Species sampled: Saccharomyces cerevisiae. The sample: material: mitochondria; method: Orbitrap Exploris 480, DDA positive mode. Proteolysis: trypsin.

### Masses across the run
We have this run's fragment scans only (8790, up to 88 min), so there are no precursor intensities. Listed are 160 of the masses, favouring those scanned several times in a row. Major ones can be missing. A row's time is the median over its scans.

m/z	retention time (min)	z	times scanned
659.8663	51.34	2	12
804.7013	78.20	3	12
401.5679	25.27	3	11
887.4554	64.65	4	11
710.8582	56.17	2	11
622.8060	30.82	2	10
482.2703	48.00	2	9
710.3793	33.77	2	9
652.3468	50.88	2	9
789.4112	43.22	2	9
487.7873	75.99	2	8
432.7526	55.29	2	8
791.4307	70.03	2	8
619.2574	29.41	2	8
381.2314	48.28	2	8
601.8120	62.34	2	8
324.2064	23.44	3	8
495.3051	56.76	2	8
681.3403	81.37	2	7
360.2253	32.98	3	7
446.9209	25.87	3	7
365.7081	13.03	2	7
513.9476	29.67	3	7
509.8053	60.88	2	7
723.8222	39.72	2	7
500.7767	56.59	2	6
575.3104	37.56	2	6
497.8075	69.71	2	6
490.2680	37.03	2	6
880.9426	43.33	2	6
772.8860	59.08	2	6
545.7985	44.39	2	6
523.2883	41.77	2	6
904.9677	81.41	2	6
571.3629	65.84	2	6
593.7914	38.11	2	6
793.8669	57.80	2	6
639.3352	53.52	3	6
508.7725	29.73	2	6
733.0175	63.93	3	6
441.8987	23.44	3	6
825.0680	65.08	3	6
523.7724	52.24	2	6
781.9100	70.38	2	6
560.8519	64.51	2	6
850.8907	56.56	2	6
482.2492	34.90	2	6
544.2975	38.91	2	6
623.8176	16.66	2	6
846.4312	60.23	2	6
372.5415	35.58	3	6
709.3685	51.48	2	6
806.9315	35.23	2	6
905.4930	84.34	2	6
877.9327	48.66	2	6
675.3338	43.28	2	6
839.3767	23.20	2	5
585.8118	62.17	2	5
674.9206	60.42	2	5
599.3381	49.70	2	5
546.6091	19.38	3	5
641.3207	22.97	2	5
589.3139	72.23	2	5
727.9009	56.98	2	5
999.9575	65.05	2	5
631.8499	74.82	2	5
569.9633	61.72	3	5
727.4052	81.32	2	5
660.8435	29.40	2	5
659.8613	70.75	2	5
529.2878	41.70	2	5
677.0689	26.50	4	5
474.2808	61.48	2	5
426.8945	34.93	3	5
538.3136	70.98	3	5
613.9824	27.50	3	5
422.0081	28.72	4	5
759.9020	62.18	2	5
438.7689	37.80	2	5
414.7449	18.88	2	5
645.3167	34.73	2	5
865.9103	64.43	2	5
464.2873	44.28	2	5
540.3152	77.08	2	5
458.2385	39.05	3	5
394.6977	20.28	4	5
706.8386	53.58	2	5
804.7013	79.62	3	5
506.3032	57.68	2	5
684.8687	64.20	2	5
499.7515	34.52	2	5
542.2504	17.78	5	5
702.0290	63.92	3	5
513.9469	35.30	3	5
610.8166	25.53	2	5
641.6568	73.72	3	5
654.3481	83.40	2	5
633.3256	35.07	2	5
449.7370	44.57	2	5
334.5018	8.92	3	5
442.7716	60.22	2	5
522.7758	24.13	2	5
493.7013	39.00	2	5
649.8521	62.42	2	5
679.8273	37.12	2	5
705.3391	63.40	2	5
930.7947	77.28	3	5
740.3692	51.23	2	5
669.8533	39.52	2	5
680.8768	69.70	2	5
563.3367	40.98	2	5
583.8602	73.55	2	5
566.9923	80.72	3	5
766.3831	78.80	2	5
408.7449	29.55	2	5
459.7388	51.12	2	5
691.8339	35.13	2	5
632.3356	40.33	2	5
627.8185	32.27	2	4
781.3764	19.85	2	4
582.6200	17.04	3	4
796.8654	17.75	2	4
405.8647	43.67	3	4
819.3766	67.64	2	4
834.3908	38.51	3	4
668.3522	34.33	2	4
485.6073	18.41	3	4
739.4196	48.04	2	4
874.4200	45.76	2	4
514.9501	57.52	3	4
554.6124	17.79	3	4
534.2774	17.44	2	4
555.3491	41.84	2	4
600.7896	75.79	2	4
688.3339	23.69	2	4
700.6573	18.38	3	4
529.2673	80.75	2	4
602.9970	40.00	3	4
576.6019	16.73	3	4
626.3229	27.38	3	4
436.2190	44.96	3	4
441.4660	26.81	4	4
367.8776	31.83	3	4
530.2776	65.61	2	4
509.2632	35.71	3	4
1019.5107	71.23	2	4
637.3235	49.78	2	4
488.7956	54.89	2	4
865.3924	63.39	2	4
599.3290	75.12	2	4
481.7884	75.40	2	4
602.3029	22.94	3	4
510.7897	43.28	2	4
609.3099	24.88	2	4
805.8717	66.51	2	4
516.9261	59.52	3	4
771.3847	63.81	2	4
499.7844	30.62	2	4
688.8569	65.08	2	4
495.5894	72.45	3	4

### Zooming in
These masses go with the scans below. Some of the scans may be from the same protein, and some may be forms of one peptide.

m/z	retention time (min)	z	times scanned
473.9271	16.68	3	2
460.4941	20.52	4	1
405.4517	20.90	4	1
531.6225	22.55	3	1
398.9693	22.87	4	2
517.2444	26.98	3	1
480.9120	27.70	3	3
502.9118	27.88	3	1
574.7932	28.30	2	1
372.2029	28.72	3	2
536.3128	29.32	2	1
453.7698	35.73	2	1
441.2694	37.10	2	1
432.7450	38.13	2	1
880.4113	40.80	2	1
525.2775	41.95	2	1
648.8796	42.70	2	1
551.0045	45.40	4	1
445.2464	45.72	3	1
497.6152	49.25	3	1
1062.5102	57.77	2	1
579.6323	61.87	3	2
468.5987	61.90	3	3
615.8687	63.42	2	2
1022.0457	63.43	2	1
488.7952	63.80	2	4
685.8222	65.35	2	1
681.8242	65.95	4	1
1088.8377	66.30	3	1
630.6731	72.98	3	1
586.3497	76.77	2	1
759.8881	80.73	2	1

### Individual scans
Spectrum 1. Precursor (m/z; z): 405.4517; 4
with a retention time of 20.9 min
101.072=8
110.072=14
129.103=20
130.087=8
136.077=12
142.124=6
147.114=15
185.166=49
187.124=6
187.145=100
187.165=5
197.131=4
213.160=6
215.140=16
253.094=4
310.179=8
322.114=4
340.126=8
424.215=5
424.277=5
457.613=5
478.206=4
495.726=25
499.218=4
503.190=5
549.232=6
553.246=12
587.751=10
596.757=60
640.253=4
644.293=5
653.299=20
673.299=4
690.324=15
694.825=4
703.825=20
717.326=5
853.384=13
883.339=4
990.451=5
Peptide candidates: {"VITLSDHYHENYK": "very high, 99%"}
Fragment assignments: 110.07: immonium H | 129.10: y1-H2O | 130.09: y1-NH3 | 136.08: immonium Y | 147.11: y1 | 185.17: a2 | 187.15: internal IT-CO | 197.13: internal IT-H2O | 213.16: b2 | 215.14: internal IT | 253.09: internal DH | 310.18: y2 | 322.11: internal SDH-H2O | 340.13: internal SDH | 424.22: y3 | 495.73: y7^2 | 503.19: internal SDHY | 553.25: y8^2 | 587.75: y9-H2O^2 | 596.76: y9^2 | 644.29: y10-H2O^2 | 653.30: y10^2 | 673.30: y5-NH3 | 690.32: y5 | 694.83: y11-H2O^2 | 703.83: y11^2 | 853.38: y6 | 990.45: y7

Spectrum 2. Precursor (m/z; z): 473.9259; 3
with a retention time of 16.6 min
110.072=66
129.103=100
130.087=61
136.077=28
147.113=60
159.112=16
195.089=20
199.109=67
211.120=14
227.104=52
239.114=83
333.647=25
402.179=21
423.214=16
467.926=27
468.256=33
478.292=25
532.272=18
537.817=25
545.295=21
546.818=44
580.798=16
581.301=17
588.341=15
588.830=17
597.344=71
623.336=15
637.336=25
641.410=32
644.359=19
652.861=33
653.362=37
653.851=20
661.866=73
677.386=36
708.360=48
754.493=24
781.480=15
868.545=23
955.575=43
Peptide candidates: {"PETHSNLQRPIK": "very high, 99%"}
Fragment assignments: 110.07: immonium H | 129.10: y1-H2O | 130.09: y1-NH3 | 147.11: y1 | 199.11: a2 | 211.12: internal TH-CO | 227.10: b2 | 239.11: internal TH | 333.65: b6^2 | 467.93: parent-H2O^3 | 468.26: parent-NH3^3 | 478.29: y8^2 | 532.27: b9^2 | 537.82: y9-H2O^2 | 546.82: y9^2 | 580.80: b10^2 | 581.30: b10^2 isotope | 588.34: y10-H2O^2 | 588.83: y10-NH3^2 | 597.34: y10^2 | 637.34: b11^2 | 641.41: y5 | 652.86: y11-H2O^2 | 653.36: y11-NH3^2 | 661.87: y11^2 | 754.49: y6 | 868.55: y7 | 955.58: y8

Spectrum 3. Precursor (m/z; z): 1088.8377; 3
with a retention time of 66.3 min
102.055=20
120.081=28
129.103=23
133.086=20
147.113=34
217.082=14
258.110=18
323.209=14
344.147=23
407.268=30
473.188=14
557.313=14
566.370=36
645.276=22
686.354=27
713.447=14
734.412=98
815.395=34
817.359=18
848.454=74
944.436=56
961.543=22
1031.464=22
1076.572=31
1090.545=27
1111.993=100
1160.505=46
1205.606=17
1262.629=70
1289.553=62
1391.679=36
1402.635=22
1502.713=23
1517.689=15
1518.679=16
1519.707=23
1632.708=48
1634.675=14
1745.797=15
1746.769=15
Peptide candidates: {"RVEATEEESEELDDIQEGEDINPTEFLK": "very high, 99%"}
Fragment assignments: 102.06: immonium E | 120.08: b2-NH3^2 | 129.10: y1-H2O | 147.11: y1 | 217.08: internal ES | 258.11: internal QE | 344.15: internal LDD | 407.27: y3 | 473.19: internal ELDD | 557.31: b5 | 645.28: b11^2 | 686.35: b6 | 734.41: y6 | 815.40: b7 | 848.45: y7 | 944.44: b8 | 961.54: y8 | 1031.46: b9 | 1076.57: y9 | 1160.51: b10 | 1205.61: y10 | 1262.63: y11 | 1289.55: b11 | 1391.68: y12 | 1402.64: b12 | 1502.71: y13-NH3 | 1517.69: b13 | 1518.68: b13 isotope | 1519.71: y13 | 1632.71: b14 | 1745.80: b15

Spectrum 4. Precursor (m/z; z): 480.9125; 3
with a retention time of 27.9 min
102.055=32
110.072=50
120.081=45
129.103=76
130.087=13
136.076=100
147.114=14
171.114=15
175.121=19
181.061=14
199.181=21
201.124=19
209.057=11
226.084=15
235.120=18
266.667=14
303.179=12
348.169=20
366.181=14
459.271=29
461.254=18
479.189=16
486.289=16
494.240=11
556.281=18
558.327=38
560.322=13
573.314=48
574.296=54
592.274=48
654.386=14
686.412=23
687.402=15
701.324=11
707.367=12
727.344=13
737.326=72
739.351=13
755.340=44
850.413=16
Peptide candidates: {"HPDELYINGVQR": "very high, 99%"}
Fragment assignments: 102.06: immonium E | 110.07: immonium H | 136.08: immonium Y | 175.12: y1 | 235.12: b2 | 303.18: y2 | 459.27: y4 | 479.19: b4 | 556.28: y5-NH3 | 573.31: y5 | 592.27: b5 | 727.34: a6 | 737.33: b6-H2O | 755.34: b6 | 850.41: b7-H2O

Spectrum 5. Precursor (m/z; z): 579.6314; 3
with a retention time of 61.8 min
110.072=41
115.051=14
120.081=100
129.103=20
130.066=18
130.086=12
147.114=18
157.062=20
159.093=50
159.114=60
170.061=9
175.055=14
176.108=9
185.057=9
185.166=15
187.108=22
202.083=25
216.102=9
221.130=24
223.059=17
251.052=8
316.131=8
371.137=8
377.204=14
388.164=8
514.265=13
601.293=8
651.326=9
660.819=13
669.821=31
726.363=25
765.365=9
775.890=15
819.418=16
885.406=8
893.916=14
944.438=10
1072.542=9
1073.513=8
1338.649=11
Peptide candidates: {"SVVIEDKDVIETC(mmts)LK": "high, 90%"}
Fragment assignments: 129.10: y1-H2O | 130.09: y1-NH3 | 147.11: y1 | 159.11: a2 | 187.11: b2 | 660.82: y11-H2O^2 | 669.82: y11^2 | 726.36: y12^2

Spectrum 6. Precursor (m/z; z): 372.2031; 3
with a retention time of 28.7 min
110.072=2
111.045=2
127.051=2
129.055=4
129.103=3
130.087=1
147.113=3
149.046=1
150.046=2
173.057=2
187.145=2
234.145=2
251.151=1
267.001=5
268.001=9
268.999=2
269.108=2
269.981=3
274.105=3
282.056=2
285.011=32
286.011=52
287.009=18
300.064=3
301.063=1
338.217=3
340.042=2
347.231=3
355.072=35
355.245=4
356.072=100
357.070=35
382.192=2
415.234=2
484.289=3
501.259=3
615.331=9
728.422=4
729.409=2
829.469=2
Peptide candidates: {"IGDTIMHLSK": "high, 90%"}
Fragment assignments: 110.07: immonium H | 129.10: y1-H2O | 130.09: y1-NH3 | 147.11: y1 | 234.15: y2 | 347.23: y3 | 415.23: y7^2 | 484.29: y4 | 501.26: y9^2 | 615.33: y5 | 728.42: y6 | 829.47: y7

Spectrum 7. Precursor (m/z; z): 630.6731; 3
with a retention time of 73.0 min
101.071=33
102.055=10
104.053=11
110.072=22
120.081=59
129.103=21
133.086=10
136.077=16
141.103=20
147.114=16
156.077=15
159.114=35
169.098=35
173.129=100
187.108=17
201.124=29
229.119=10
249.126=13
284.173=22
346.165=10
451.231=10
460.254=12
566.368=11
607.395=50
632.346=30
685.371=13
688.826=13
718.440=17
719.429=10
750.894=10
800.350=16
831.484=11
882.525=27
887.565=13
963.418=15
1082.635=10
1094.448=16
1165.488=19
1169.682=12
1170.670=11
Peptide candidates: {"SLQSASFSSIFQPLIHK": "high, 90%"}
Fragment assignments: 101.07: immonium Q | 110.07: immonium H | 120.08: immonium F | 129.10: y1-H2O | 147.11: y1 | 173.13: a2 | 201.12: b2 | 284.17: y2 | 607.40: y5 | 882.53: y7 | 1082.64: y9 | 1169.68: y10

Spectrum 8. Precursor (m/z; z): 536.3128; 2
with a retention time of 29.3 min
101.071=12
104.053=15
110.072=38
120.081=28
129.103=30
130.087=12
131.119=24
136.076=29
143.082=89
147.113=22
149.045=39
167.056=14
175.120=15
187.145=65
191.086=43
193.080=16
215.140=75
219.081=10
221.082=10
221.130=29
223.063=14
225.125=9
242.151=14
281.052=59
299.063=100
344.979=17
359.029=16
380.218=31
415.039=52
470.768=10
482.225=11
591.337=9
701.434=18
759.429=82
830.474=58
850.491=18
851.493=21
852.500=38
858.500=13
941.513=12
Peptide candidates: {"LQENSVILR": "high, 90%"}
Fragment assignments: 101.07: immonium Q | 175.12: y1 | 225.13: b2-NH3 | 242.15: b2 | 470.77: y8-H2O^2 | 701.43: y6 | 830.47: y7 | 941.51: y8-NH3

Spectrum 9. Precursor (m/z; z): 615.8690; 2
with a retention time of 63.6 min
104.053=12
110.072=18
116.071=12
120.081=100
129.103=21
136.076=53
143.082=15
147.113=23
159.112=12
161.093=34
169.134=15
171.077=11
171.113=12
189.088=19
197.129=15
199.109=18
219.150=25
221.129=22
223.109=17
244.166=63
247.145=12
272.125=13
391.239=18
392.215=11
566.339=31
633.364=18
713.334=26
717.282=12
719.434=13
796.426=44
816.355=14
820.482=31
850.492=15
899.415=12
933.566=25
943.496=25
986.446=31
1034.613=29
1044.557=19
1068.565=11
Peptide candidates: {"VPTLTTLLTSGK": "very high, 99%"}
Fragment assignments: 129.10: y1-H2O | 147.11: y1 | 169.13: a2 | 197.13: b2 | 392.22: y4 | 566.34: y11^2 | 719.43: y7 | 820.48: y8 | 933.57: y9 | 1034.61: y10

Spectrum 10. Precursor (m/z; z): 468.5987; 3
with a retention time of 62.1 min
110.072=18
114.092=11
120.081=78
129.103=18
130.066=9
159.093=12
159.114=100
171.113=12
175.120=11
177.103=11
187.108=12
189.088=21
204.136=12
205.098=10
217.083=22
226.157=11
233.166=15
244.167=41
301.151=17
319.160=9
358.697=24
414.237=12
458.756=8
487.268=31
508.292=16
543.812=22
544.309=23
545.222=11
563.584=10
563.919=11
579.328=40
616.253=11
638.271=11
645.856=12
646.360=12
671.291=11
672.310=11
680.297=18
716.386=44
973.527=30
Peptide candidates: {"LGFLGSLHASVFR": "very high, 99%"}
Fragment assignments: 110.07: immonium H | 120.08: immonium F | 159.11: internal SV-CO | 171.11: b2 | 175.12: y1 | 177.10: internal GF-CO | 187.11: internal SV | 205.10: internal GF | 358.70: y6^2 | 458.76: y8^2 | 487.27: y9^2 | 508.29: y4 | 543.81: y10^2 | 544.31: y10^2 isotope | 579.33: y5 | 645.86: y12^2 | 646.36: y12^2 isotope | 716.39: y6 | 973.53: y9

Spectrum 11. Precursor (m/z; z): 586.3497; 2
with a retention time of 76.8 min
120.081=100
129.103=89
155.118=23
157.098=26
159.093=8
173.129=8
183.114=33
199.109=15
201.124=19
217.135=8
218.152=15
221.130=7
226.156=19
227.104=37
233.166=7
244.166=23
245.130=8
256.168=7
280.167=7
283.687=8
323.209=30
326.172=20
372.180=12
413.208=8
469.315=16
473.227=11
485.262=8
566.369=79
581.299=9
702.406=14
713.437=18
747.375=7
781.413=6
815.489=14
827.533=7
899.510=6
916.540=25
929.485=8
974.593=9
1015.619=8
Peptide candidates: {"GVVTLEEILKA": "very high, 99%"}
Fragment assignments: 129.10: a2 | 157.10: b2 | 201.12: y2-NH3 | 218.15: y2 | 256.17: b3 | 372.18: internal LEE | 473.23: internal TLEE | 485.26: internal LEEI | 702.41: y6 | 815.49: y7 | 899.51: y8-NH3 | 916.54: y8 | 1015.62: y9

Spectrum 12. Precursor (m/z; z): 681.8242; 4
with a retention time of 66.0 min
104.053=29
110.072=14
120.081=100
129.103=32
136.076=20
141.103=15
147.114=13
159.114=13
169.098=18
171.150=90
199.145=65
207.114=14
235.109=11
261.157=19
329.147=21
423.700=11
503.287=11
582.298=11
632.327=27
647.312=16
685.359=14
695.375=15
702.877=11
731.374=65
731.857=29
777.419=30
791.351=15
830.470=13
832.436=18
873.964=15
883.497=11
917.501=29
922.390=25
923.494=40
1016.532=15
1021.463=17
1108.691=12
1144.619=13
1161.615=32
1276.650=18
Peptide candidates: {"YTHQFNMVIEPAC(mmts)GAALHLGYNTK": "high, 90%"}
Fragment assignments: 104.05: immonium M | 110.07: immonium H | 120.08: immonium F | 129.10: y1-H2O | 136.08: immonium Y | 147.11: y1 | 647.31: y12^2 | 695.38: y6 | 791.35: b6 | 832.44: y7 | 922.39: b7 | 1021.46: b8 | 1144.62: y11
Probably mixed in: VVVNDIKDPFSVVEEINK (3+, m/z 682.04): 199.15: b2 | 261.16: y2 | 503.29: y4 | 632.33: y5 | 830.47: y7 | 883.50: b8 | 917.50: y8 | 1161.62: y10 | 1276.65: y11

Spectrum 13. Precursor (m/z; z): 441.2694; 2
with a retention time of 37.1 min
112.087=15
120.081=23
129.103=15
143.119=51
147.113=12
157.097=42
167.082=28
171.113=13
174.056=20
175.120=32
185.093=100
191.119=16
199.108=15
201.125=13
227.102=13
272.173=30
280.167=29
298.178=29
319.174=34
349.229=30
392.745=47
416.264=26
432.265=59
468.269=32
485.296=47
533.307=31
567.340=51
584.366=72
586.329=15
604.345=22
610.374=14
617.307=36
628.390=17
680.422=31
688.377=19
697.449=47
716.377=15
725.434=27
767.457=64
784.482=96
Peptide candidates: {"DPKRLRP": "low, 60%", "anything else": "low, 40%"}
Fragment assignments: 112.09: immonium R-NH3 | 185.09: a2 | 272.17: y2 | 432.27: parent-H2O^2 | 610.37: b5

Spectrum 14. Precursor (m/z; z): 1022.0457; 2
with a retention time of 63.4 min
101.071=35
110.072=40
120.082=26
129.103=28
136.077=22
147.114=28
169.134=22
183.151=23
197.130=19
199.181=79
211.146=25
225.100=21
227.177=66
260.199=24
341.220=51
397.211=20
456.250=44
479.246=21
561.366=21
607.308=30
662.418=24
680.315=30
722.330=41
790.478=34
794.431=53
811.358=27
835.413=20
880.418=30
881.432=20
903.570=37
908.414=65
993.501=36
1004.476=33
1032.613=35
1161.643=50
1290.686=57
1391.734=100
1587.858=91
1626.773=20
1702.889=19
Peptide candidates: {"LLNDPVTEEELQTSTILK": "very high, 99%"}
Fragment assignments: 101.07: immonium Q | 129.10: y1-H2O | 147.11: y1 | 169.13: internal PV-CO | 197.13: internal PV | 199.18: a2 | 227.18: b2 | 260.20: y2 | 341.22: b3 | 456.25: b4 | 561.37: y5 | 662.42: y6 | 790.48: y7 | 794.43: y14^2 | 993.50: b9-H2O | 1161.64: y10 | 1290.69: y11 | 1391.73: y12 | 1587.86: y14 | 1702.89: y15

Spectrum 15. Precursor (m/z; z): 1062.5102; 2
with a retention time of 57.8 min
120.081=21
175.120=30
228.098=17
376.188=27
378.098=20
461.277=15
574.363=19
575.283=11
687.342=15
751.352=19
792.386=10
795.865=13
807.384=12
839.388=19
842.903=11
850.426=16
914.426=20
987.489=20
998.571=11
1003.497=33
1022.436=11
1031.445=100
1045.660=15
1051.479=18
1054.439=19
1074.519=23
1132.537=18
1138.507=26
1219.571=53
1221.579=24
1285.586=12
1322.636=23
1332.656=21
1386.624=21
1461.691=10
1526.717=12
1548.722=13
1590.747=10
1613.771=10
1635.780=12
Peptide candidates: {"FLDLSSEISEGGSNLSQGQR": "very high, 99%"}
Fragment assignments: 120.08: immonium F | 175.12: y1 | 376.19: b3 | 575.28: y5 | 792.39: b7 | 1003.50: y10 | 1132.54: y11 | 1219.57: y12 | 1322.64: b13 | 1332.66: y13 | 1461.69: y14 | 1548.72: y15 | 1635.78: y16

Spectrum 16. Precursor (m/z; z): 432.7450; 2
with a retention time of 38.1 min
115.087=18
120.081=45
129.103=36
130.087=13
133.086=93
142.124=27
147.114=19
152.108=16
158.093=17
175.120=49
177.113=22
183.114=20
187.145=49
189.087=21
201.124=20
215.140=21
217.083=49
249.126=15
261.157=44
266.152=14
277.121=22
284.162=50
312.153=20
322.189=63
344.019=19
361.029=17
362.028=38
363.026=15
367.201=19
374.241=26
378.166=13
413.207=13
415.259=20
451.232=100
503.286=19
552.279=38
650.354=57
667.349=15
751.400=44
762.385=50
Peptide candidates: {"LTFEINK": "high, 95%"}
Fragment assignments: 120.08: immonium F | 129.10: y1-H2O | 130.09: y1-NH3 | 147.11: y1 | 187.15: a2 | 215.14: b2 | 261.16: y2 | 367.20: y6-H2O^2 | 374.24: y3 | 378.17: internal TFE | 503.29: y4 | 650.35: y5 | 751.40: y6

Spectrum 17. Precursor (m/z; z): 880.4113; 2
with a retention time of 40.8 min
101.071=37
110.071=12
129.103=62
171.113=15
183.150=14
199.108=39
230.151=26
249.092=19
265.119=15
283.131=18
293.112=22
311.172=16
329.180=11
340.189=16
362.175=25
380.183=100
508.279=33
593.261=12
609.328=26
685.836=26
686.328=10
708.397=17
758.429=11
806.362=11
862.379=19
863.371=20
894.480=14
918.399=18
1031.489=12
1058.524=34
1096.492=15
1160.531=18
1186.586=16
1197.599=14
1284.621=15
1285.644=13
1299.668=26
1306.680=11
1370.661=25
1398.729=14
Peptide candidates: {"LSQM(ox)SSTDWVTKPTY": "very high, 99%"}
Fragment assignments: 101.07: immonium Q | 265.12: y2-H2O | 283.13: y2 | 311.17: b3-H2O | 329.18: b3 | 362.18: y3-H2O | 380.18: y3 | 508.28: y4 | 609.33: y5 | 708.40: y6 | 894.48: y7 | 1197.60: y10 | 1284.62: y11

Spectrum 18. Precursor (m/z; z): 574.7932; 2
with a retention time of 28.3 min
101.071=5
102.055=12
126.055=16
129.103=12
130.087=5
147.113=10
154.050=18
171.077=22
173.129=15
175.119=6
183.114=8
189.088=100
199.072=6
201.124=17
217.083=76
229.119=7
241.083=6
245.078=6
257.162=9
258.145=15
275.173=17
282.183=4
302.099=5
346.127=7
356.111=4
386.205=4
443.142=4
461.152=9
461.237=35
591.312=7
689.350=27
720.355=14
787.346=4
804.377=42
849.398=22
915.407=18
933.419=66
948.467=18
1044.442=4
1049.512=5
Peptide candidates: {"VTVEETLSDR": "very high, 99%"}
Fragment assignments: 102.06: immonium E | 173.13: a2 | 175.12: y1 | 183.11: b2-H2O | 201.12: b2 | 282.18: b3-H2O | 591.31: y5 | 720.36: y6 | 849.40: y7 | 948.47: y8 | 1049.51: y9

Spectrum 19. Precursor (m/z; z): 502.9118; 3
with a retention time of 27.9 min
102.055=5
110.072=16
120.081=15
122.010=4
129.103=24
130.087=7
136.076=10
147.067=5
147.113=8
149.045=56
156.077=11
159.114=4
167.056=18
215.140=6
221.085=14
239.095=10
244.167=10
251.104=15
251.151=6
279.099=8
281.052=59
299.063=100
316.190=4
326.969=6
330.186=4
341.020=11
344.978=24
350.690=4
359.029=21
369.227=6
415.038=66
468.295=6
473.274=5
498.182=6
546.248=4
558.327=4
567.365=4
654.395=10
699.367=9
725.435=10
Peptide candidates: {"ASIHLHC(mmts)PEGATPK": "high, 90%"}
Fragment assignments: 102.06: immonium E | 110.07: immonium H | 129.10: y1-H2O | 130.09: y1-NH3 | 147.11: y1 | 244.17: y2 | 330.19: b6^2 | 473.27: y5 | 546.25: b10^2 | 699.37: y7

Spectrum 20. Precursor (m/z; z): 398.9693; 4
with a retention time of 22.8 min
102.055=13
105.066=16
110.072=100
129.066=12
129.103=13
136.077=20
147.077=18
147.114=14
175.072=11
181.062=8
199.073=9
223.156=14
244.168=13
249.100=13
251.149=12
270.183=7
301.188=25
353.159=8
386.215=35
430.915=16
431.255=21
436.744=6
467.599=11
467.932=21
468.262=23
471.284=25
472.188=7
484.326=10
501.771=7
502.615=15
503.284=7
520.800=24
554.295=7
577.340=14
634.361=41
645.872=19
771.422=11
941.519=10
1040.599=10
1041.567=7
Peptide candidates: {"SSQHIVGIHYAVGPK": "very high, 99%"}
Fragment assignments: 110.07: immonium H | 129.10: y1-H2O | 136.08: immonium Y | 147.08: a2 | 147.11: y1 | 175.07: b2 | 223.16: internal HI-CO | 244.17: y2 | 251.15: internal HI | 270.18: internal IVG | 301.19: y3 | 353.16: internal SQH | 386.22: y7^2 | 430.92: y12^3 | 471.28: y5 | 502.62: y14^3 | 520.80: y10^2 | 577.34: y11^2 | 634.36: y6 | 645.87: y12^2 | 771.42: y7 | 941.52: y9 | 1040.60: y10

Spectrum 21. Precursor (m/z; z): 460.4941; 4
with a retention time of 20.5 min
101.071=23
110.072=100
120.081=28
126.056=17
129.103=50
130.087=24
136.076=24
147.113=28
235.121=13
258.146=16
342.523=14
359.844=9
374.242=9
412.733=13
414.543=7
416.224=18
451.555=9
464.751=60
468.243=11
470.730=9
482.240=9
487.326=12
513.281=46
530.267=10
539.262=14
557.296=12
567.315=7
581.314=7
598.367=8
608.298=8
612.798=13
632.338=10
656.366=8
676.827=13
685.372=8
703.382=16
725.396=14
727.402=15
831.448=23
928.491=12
Peptide candidates: {"HPFHLHGHNFQIVQK": "very high, 99%"}
Fragment assignments: 101.07: immonium Q | 110.07: immonium H | 120.08: immonium F | 129.10: y1-H2O | 130.09: y1-NH3 | 147.11: y1 | 235.12: b2 | 258.15: y2-NH3 | 359.84: b9^3 | 374.24: y3 | 451.56: b11^3 | 482.24: b8^2 | 487.33: y4 | 539.26: b9^2 | 612.80: b10^2 | 632.34: b5 | 676.83: b11^2

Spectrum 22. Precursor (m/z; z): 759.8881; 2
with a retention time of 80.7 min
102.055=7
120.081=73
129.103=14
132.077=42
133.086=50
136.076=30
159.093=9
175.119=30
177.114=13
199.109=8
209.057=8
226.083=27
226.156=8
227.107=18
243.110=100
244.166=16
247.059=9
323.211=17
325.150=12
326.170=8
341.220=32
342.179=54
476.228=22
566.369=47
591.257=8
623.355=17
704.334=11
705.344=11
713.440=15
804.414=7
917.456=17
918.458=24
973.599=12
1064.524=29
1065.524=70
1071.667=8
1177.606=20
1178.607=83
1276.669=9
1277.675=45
Peptide candidates: {"NQVIFNVLDWDR": "very high, 99%"}
Fragment assignments: 120.08: immonium F | 159.09: immonium W | 175.12: y1 | 226.08: b2-NH3 | 243.11: b2 | 325.15: b3-NH3 | 341.22: internal QVI | 342.18: b3 | 476.23: y3 | 591.26: y4 | 704.33: y5 | 917.46: y7 | 1064.52: y8 | 1177.61: y9 | 1276.67: y10

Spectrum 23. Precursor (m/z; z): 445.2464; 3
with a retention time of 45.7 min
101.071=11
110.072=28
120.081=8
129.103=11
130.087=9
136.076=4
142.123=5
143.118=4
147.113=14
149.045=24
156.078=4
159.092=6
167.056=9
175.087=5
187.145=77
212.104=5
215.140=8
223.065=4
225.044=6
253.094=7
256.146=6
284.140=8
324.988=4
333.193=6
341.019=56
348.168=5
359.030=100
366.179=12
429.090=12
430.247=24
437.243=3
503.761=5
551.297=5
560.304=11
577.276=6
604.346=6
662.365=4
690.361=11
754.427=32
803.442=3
Peptide candidates: {"TILDHPNIPWK": "very high, 99%"}
Fragment assignments: 110.07: immonium H | 129.10: y1-H2O | 130.09: y1-NH3 | 147.11: y1 | 159.09: immonium W | 187.15: a2 | 215.14: b2 | 333.19: y2 | 366.18: internal LDH | 430.25: y3 | 503.76: y8^2 | 551.30: y9-H2O^2 | 560.30: y9^2 | 754.43: y6

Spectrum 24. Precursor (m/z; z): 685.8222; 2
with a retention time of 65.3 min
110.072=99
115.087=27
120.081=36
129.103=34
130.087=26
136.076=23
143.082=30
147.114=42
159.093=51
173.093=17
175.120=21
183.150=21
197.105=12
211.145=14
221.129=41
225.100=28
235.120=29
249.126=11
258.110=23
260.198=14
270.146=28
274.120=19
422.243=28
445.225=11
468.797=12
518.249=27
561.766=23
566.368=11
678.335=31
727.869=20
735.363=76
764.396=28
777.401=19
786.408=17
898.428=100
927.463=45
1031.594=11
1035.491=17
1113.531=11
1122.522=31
Peptide candidates: {"AADWYNDIFQK": "very high, 99%"}
Fragment assignments: 115.09: a2 | 120.08: immonium F | 129.10: y1-H2O | 130.09: y1-NH3 | 136.08: immonium Y | 143.08: b2 | 147.11: y1 | 159.09: immonium W | 258.11: b3 | 422.24: y3 | 764.40: y6 | 927.46: y7

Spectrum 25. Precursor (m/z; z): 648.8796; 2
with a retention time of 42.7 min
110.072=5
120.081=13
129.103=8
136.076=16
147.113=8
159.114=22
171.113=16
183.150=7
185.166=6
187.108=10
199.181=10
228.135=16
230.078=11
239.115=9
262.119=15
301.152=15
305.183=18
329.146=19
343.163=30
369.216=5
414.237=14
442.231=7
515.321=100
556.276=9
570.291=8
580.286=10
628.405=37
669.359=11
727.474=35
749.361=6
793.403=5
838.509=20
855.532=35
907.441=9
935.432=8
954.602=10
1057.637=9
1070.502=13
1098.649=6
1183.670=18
Peptide candidates: {"IGGDVQVIPISAK": "very high, 99%"}
Fragment assignments: 129.10: y1-H2O | 147.11: y1 | 171.11: b2 | 228.14: b3 | 230.08: internal GGD | 305.18: y3 | 329.15: internal GGDV | 343.16: b4 | 369.22: internal PISA | 414.24: a5 | 442.23: b5 | 515.32: y5 | 570.29: b6 | 628.41: y6 | 669.36: b7 | 727.47: y7 | 838.51: y8-NH3 | 855.53: y8 | 954.60: y9 | 1183.67: y12

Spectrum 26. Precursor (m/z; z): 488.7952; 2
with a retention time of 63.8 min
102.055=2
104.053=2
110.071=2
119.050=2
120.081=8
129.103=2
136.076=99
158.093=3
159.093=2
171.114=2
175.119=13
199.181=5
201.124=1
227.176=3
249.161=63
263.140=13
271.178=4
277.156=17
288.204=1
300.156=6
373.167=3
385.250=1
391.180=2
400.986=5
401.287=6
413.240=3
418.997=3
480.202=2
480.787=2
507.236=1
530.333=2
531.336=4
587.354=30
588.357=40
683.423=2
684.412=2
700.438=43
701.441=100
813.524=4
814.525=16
Peptide candidates: {"YLLGEILR": "very high, 99%"}
Fragment assignments: 102.06: immonium E | 136.08: immonium Y | 158.09: y1-NH3 | 171.11: internal LG | 175.12: y1 | 199.18: internal LL-CO | 227.18: internal LL | 249.16: a2 | 271.18: y2-NH3 | 277.16: b2 | 288.20: y2 | 300.16: internal LGE | 401.29: y3 | 413.24: internal LLGE | 530.33: y4 | 587.35: y5 | 700.44: y6 | 813.52: y7

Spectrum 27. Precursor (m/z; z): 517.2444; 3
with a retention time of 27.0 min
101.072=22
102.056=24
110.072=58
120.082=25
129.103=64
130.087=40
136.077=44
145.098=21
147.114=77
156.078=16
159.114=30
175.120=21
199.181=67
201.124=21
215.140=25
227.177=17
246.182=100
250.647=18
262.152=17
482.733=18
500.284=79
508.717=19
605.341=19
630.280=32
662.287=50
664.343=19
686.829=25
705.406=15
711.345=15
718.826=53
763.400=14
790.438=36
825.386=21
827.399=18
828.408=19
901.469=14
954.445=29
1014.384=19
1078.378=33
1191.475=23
Peptide candidates: {"ILDEDHYGM(ox)VDVK": "very high, 99%"}
Fragment assignments: 102.06: immonium E | 110.07: immonium H | 129.10: y1-H2O | 130.09: y1-NH3 | 136.08: immonium Y | 147.11: y1 | 199.18: a2 | 227.18: b2 | 246.18: y2 | 482.73: y8^2 | 630.28: y11-CH4SO^2 | 662.29: y11^2 | 664.34: y6 | 686.83: y12-CH4SO^2 | 718.83: y12^2 | 763.40: y7-CH4SO | 827.40: y7 | 828.41: y7 isotope

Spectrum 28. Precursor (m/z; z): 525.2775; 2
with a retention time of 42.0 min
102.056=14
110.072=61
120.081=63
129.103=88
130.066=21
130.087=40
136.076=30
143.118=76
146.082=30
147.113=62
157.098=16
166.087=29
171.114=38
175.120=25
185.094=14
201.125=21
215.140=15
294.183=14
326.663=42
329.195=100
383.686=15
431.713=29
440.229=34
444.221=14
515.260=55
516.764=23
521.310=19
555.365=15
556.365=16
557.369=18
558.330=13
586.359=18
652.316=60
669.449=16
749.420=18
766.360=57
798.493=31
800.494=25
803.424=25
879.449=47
Peptide candidates: no peptide assigned

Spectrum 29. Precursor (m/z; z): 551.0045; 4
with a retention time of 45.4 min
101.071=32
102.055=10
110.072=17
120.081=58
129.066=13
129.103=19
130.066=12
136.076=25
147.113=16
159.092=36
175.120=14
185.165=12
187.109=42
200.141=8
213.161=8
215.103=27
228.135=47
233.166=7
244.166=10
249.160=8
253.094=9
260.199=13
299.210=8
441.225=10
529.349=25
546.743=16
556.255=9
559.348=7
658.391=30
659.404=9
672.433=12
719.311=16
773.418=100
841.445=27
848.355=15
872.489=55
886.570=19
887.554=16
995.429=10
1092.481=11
Peptide candidates: {"GAFIIHDPEEPFEYDHER": "high, 90%"}
Fragment assignments: 101.07: a2 | 102.06: immonium E | 110.07: immonium H | 120.08: immonium F | 129.07: b2 | 136.08: immonium Y | 175.12: y1 | 441.23: y3 | 546.74: y8^2 | 556.26: y4 | 719.31: y5 | 848.36: y6 | 995.43: y7 | 1092.48: y8

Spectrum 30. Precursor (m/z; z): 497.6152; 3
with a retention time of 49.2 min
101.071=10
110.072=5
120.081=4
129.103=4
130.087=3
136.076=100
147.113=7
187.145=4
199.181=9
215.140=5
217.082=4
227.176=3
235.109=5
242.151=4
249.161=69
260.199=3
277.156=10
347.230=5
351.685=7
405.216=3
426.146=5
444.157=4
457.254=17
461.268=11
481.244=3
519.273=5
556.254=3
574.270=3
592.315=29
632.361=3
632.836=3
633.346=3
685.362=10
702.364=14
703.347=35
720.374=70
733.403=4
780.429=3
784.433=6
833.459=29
Peptide candidates: {"LLEITHVIDPNAR": "high, 90%"}
Fragment assignments: 110.07: immonium H | 199.18: a2 | 227.18: b2 | 457.25: y4 | 632.84: y11^2 | 685.36: y6 | 784.43: y7

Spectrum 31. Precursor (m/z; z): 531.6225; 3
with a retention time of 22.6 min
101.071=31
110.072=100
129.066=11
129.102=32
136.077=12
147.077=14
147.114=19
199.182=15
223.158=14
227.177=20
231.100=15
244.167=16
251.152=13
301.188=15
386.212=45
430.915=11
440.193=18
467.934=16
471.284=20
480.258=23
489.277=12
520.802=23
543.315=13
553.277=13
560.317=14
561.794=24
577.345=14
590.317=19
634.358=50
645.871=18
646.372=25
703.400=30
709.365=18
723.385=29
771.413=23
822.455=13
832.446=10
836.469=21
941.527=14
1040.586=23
The same neutral mass as scan 20, in a different charge state and at about the same time. Shared peaks include scan 20's y7, y7^2, y9, y10, y10^2, y11^2, y12^2 and y12^3.
Peptide candidates: {"SSQHIVGIHYAVGPK": "very high, 99%"}
Fragment assignments: 101.07: immonium Q | 110.07: immonium H | 129.10: y1-H2O | 136.08: immonium Y | 147.08: a2 | 147.11: y1 | 223.16: internal HI-CO | 244.17: y2 | 251.15: internal HI | 301.19: y3 | 386.21: y7^2 | 430.92: y12^3 | 440.19: b4 | 480.26: b9^2 | 520.80: y10^2 | 553.28: b5 | 561.79: b10^2 | 577.35: y11^2 | 634.36: y6 | 645.87: y12^2 | 646.37: y12^2 isotope | 709.37: b7 | 771.41: y7 | 822.46: b8 | 941.53: y9 | 1040.59: y10

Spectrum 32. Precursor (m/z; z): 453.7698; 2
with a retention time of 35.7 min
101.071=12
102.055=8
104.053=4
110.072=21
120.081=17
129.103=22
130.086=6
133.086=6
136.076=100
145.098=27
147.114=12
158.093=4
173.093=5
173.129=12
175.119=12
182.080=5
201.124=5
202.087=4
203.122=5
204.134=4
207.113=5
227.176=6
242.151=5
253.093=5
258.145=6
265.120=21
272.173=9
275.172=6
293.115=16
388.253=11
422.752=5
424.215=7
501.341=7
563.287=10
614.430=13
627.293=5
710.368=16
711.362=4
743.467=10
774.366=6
Peptide candidates: {"YEIILQK": "very high, 99%"}
Fragment assignments: 101.07: immonium Q | 102.06: immonium E | 129.10: y1-H2O | 130.09: y1-NH3 | 136.08: immonium Y | 147.11: y1 | 227.18: internal II | 242.15: internal LQ | 258.15: y2-NH3 | 265.12: a2 | 275.17: y2 | 293.12: b2 | 388.25: y3 | 501.34: y4 | 614.43: y5 | 743.47: y6

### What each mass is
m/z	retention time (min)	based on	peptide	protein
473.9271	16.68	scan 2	PETHSNLQRPIK	YCK3
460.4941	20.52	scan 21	HPFHLHGHNFQIVQK	FET5
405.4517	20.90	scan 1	VITLSDHYHENYK	FET5
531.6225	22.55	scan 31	SSQHIVGIHYAVGPK	YCK3
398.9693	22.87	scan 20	SSQHIVGIHYAVGPK	YCK3
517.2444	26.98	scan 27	ILDEDHYGM(ox)VDVK	PIM1
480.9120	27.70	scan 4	HPDELYINGVQR	AFG1
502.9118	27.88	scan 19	ASIHLHC(mmts)PEGATPK	PIM1
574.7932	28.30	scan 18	VTVEETLSDR	TCB3
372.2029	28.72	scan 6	IGDTIMHLSK	GUF1
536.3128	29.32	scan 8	LQENSVILR	SLS1
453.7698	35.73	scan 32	YEIILQK	EXO70
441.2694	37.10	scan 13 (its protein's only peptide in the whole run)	DPKRLRP (uncertain)	DPS1, if the peptide is right (rests on one peptide)
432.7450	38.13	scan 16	LTFEINK	EXO70 (or a close relative)
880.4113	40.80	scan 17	LSQM(ox)SSTDWVTKPTY	AFG1
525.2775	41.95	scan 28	unassigned	-
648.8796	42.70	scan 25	IGGDVQVIPISAK	IFM1
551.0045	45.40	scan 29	GAFIIHDPEEPFEYDHER	FET5
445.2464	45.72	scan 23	TILDHPNIPWK	STE24
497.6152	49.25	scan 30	LLEITHVIDPNAR	GUF1
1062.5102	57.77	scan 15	FLDLSSEISEGGSNLSQGQR	YBT1
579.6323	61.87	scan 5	SVVIEDKDVIETC(mmts)LK	CHA1
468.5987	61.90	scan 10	LGFLGSLHASVFR	GUF1
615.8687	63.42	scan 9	VPTLTTLLTSGK	FET5
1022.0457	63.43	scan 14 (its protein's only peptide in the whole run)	LLNDPVTEEELQTSTILK	HMX1 (rests on one peptide)
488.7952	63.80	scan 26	YLLGEILR	PKP2
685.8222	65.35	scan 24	AADWYNDIFQK	PIM1
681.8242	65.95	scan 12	YTHQFNMVIEPAC(mmts)GAALHLGYNTK	CHA1
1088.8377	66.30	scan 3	RVEATEEESEELDDIQEGEDINPTEFLK	PIM1
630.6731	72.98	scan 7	SLQSASFSSIFQPLIHK	SLS1
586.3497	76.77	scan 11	GVVTLEEILKA	COQ11
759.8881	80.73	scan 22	NQVIFNVLDWDR	TCB3

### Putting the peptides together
- Scans 1, 9, 21 and 29: 4 peptides of Iron transport multicopper oxidase FET5 (FET5, P43561). These scans cover residues 141-171, 372-383 and 418-432 of its 622 residues.
- Scans 2, 20 and 31: 2 peptides of Casein kinase I homolog 3 (YCK3, P39962). These scans cover residues 5-19 and 427-438 of its 524 residues.
- Scans 3, 19, 24 and 27: 4 peptides of Lon protease homolog, mitochondrial (PIM1, P36775). These scans cover residues 344-371, 595-607, 998-1011 and 1095-1105 of its 1133 residues.
- Scans 4 and 17: 2 peptides of Protein AFG1 (AFG1, P32317). These scans cover residues 241-252 and 495-509 of its 509 residues.
- Scans 5 and 12: 2 peptides of Catabolic L-serine/threonine dehydratase (CHA1, P25379). These scans cover residues 257-295 of its 360 residues.
- Scans 6, 10 and 30: 3 peptides of Translation factor GUF1, mitochondrial (GUF1, P46943). These scans cover residues 66-78, 314-323 and 385-397 of its 645 residues.
- Scans 7 and 8: 2 peptides of Sigma-like sequence protein 1, mitochondrial (SLS1, P42900). These scans cover residues 401-417 and 498-506 of its 643 residues.
- Scans 16 and 32: 2 peptides of Exocyst complex component EXO70 (EXO70, P19658). These scans cover residues 25-31 and 84-90 of its 623 residues. 1 of the peptides could also come from a close relative.
- Scans 18 and 22: 2 peptides of Tricalbin-3 (TCB3, Q03640). These scans cover residues 263-272 and 1196-1207 of its 1545 residues.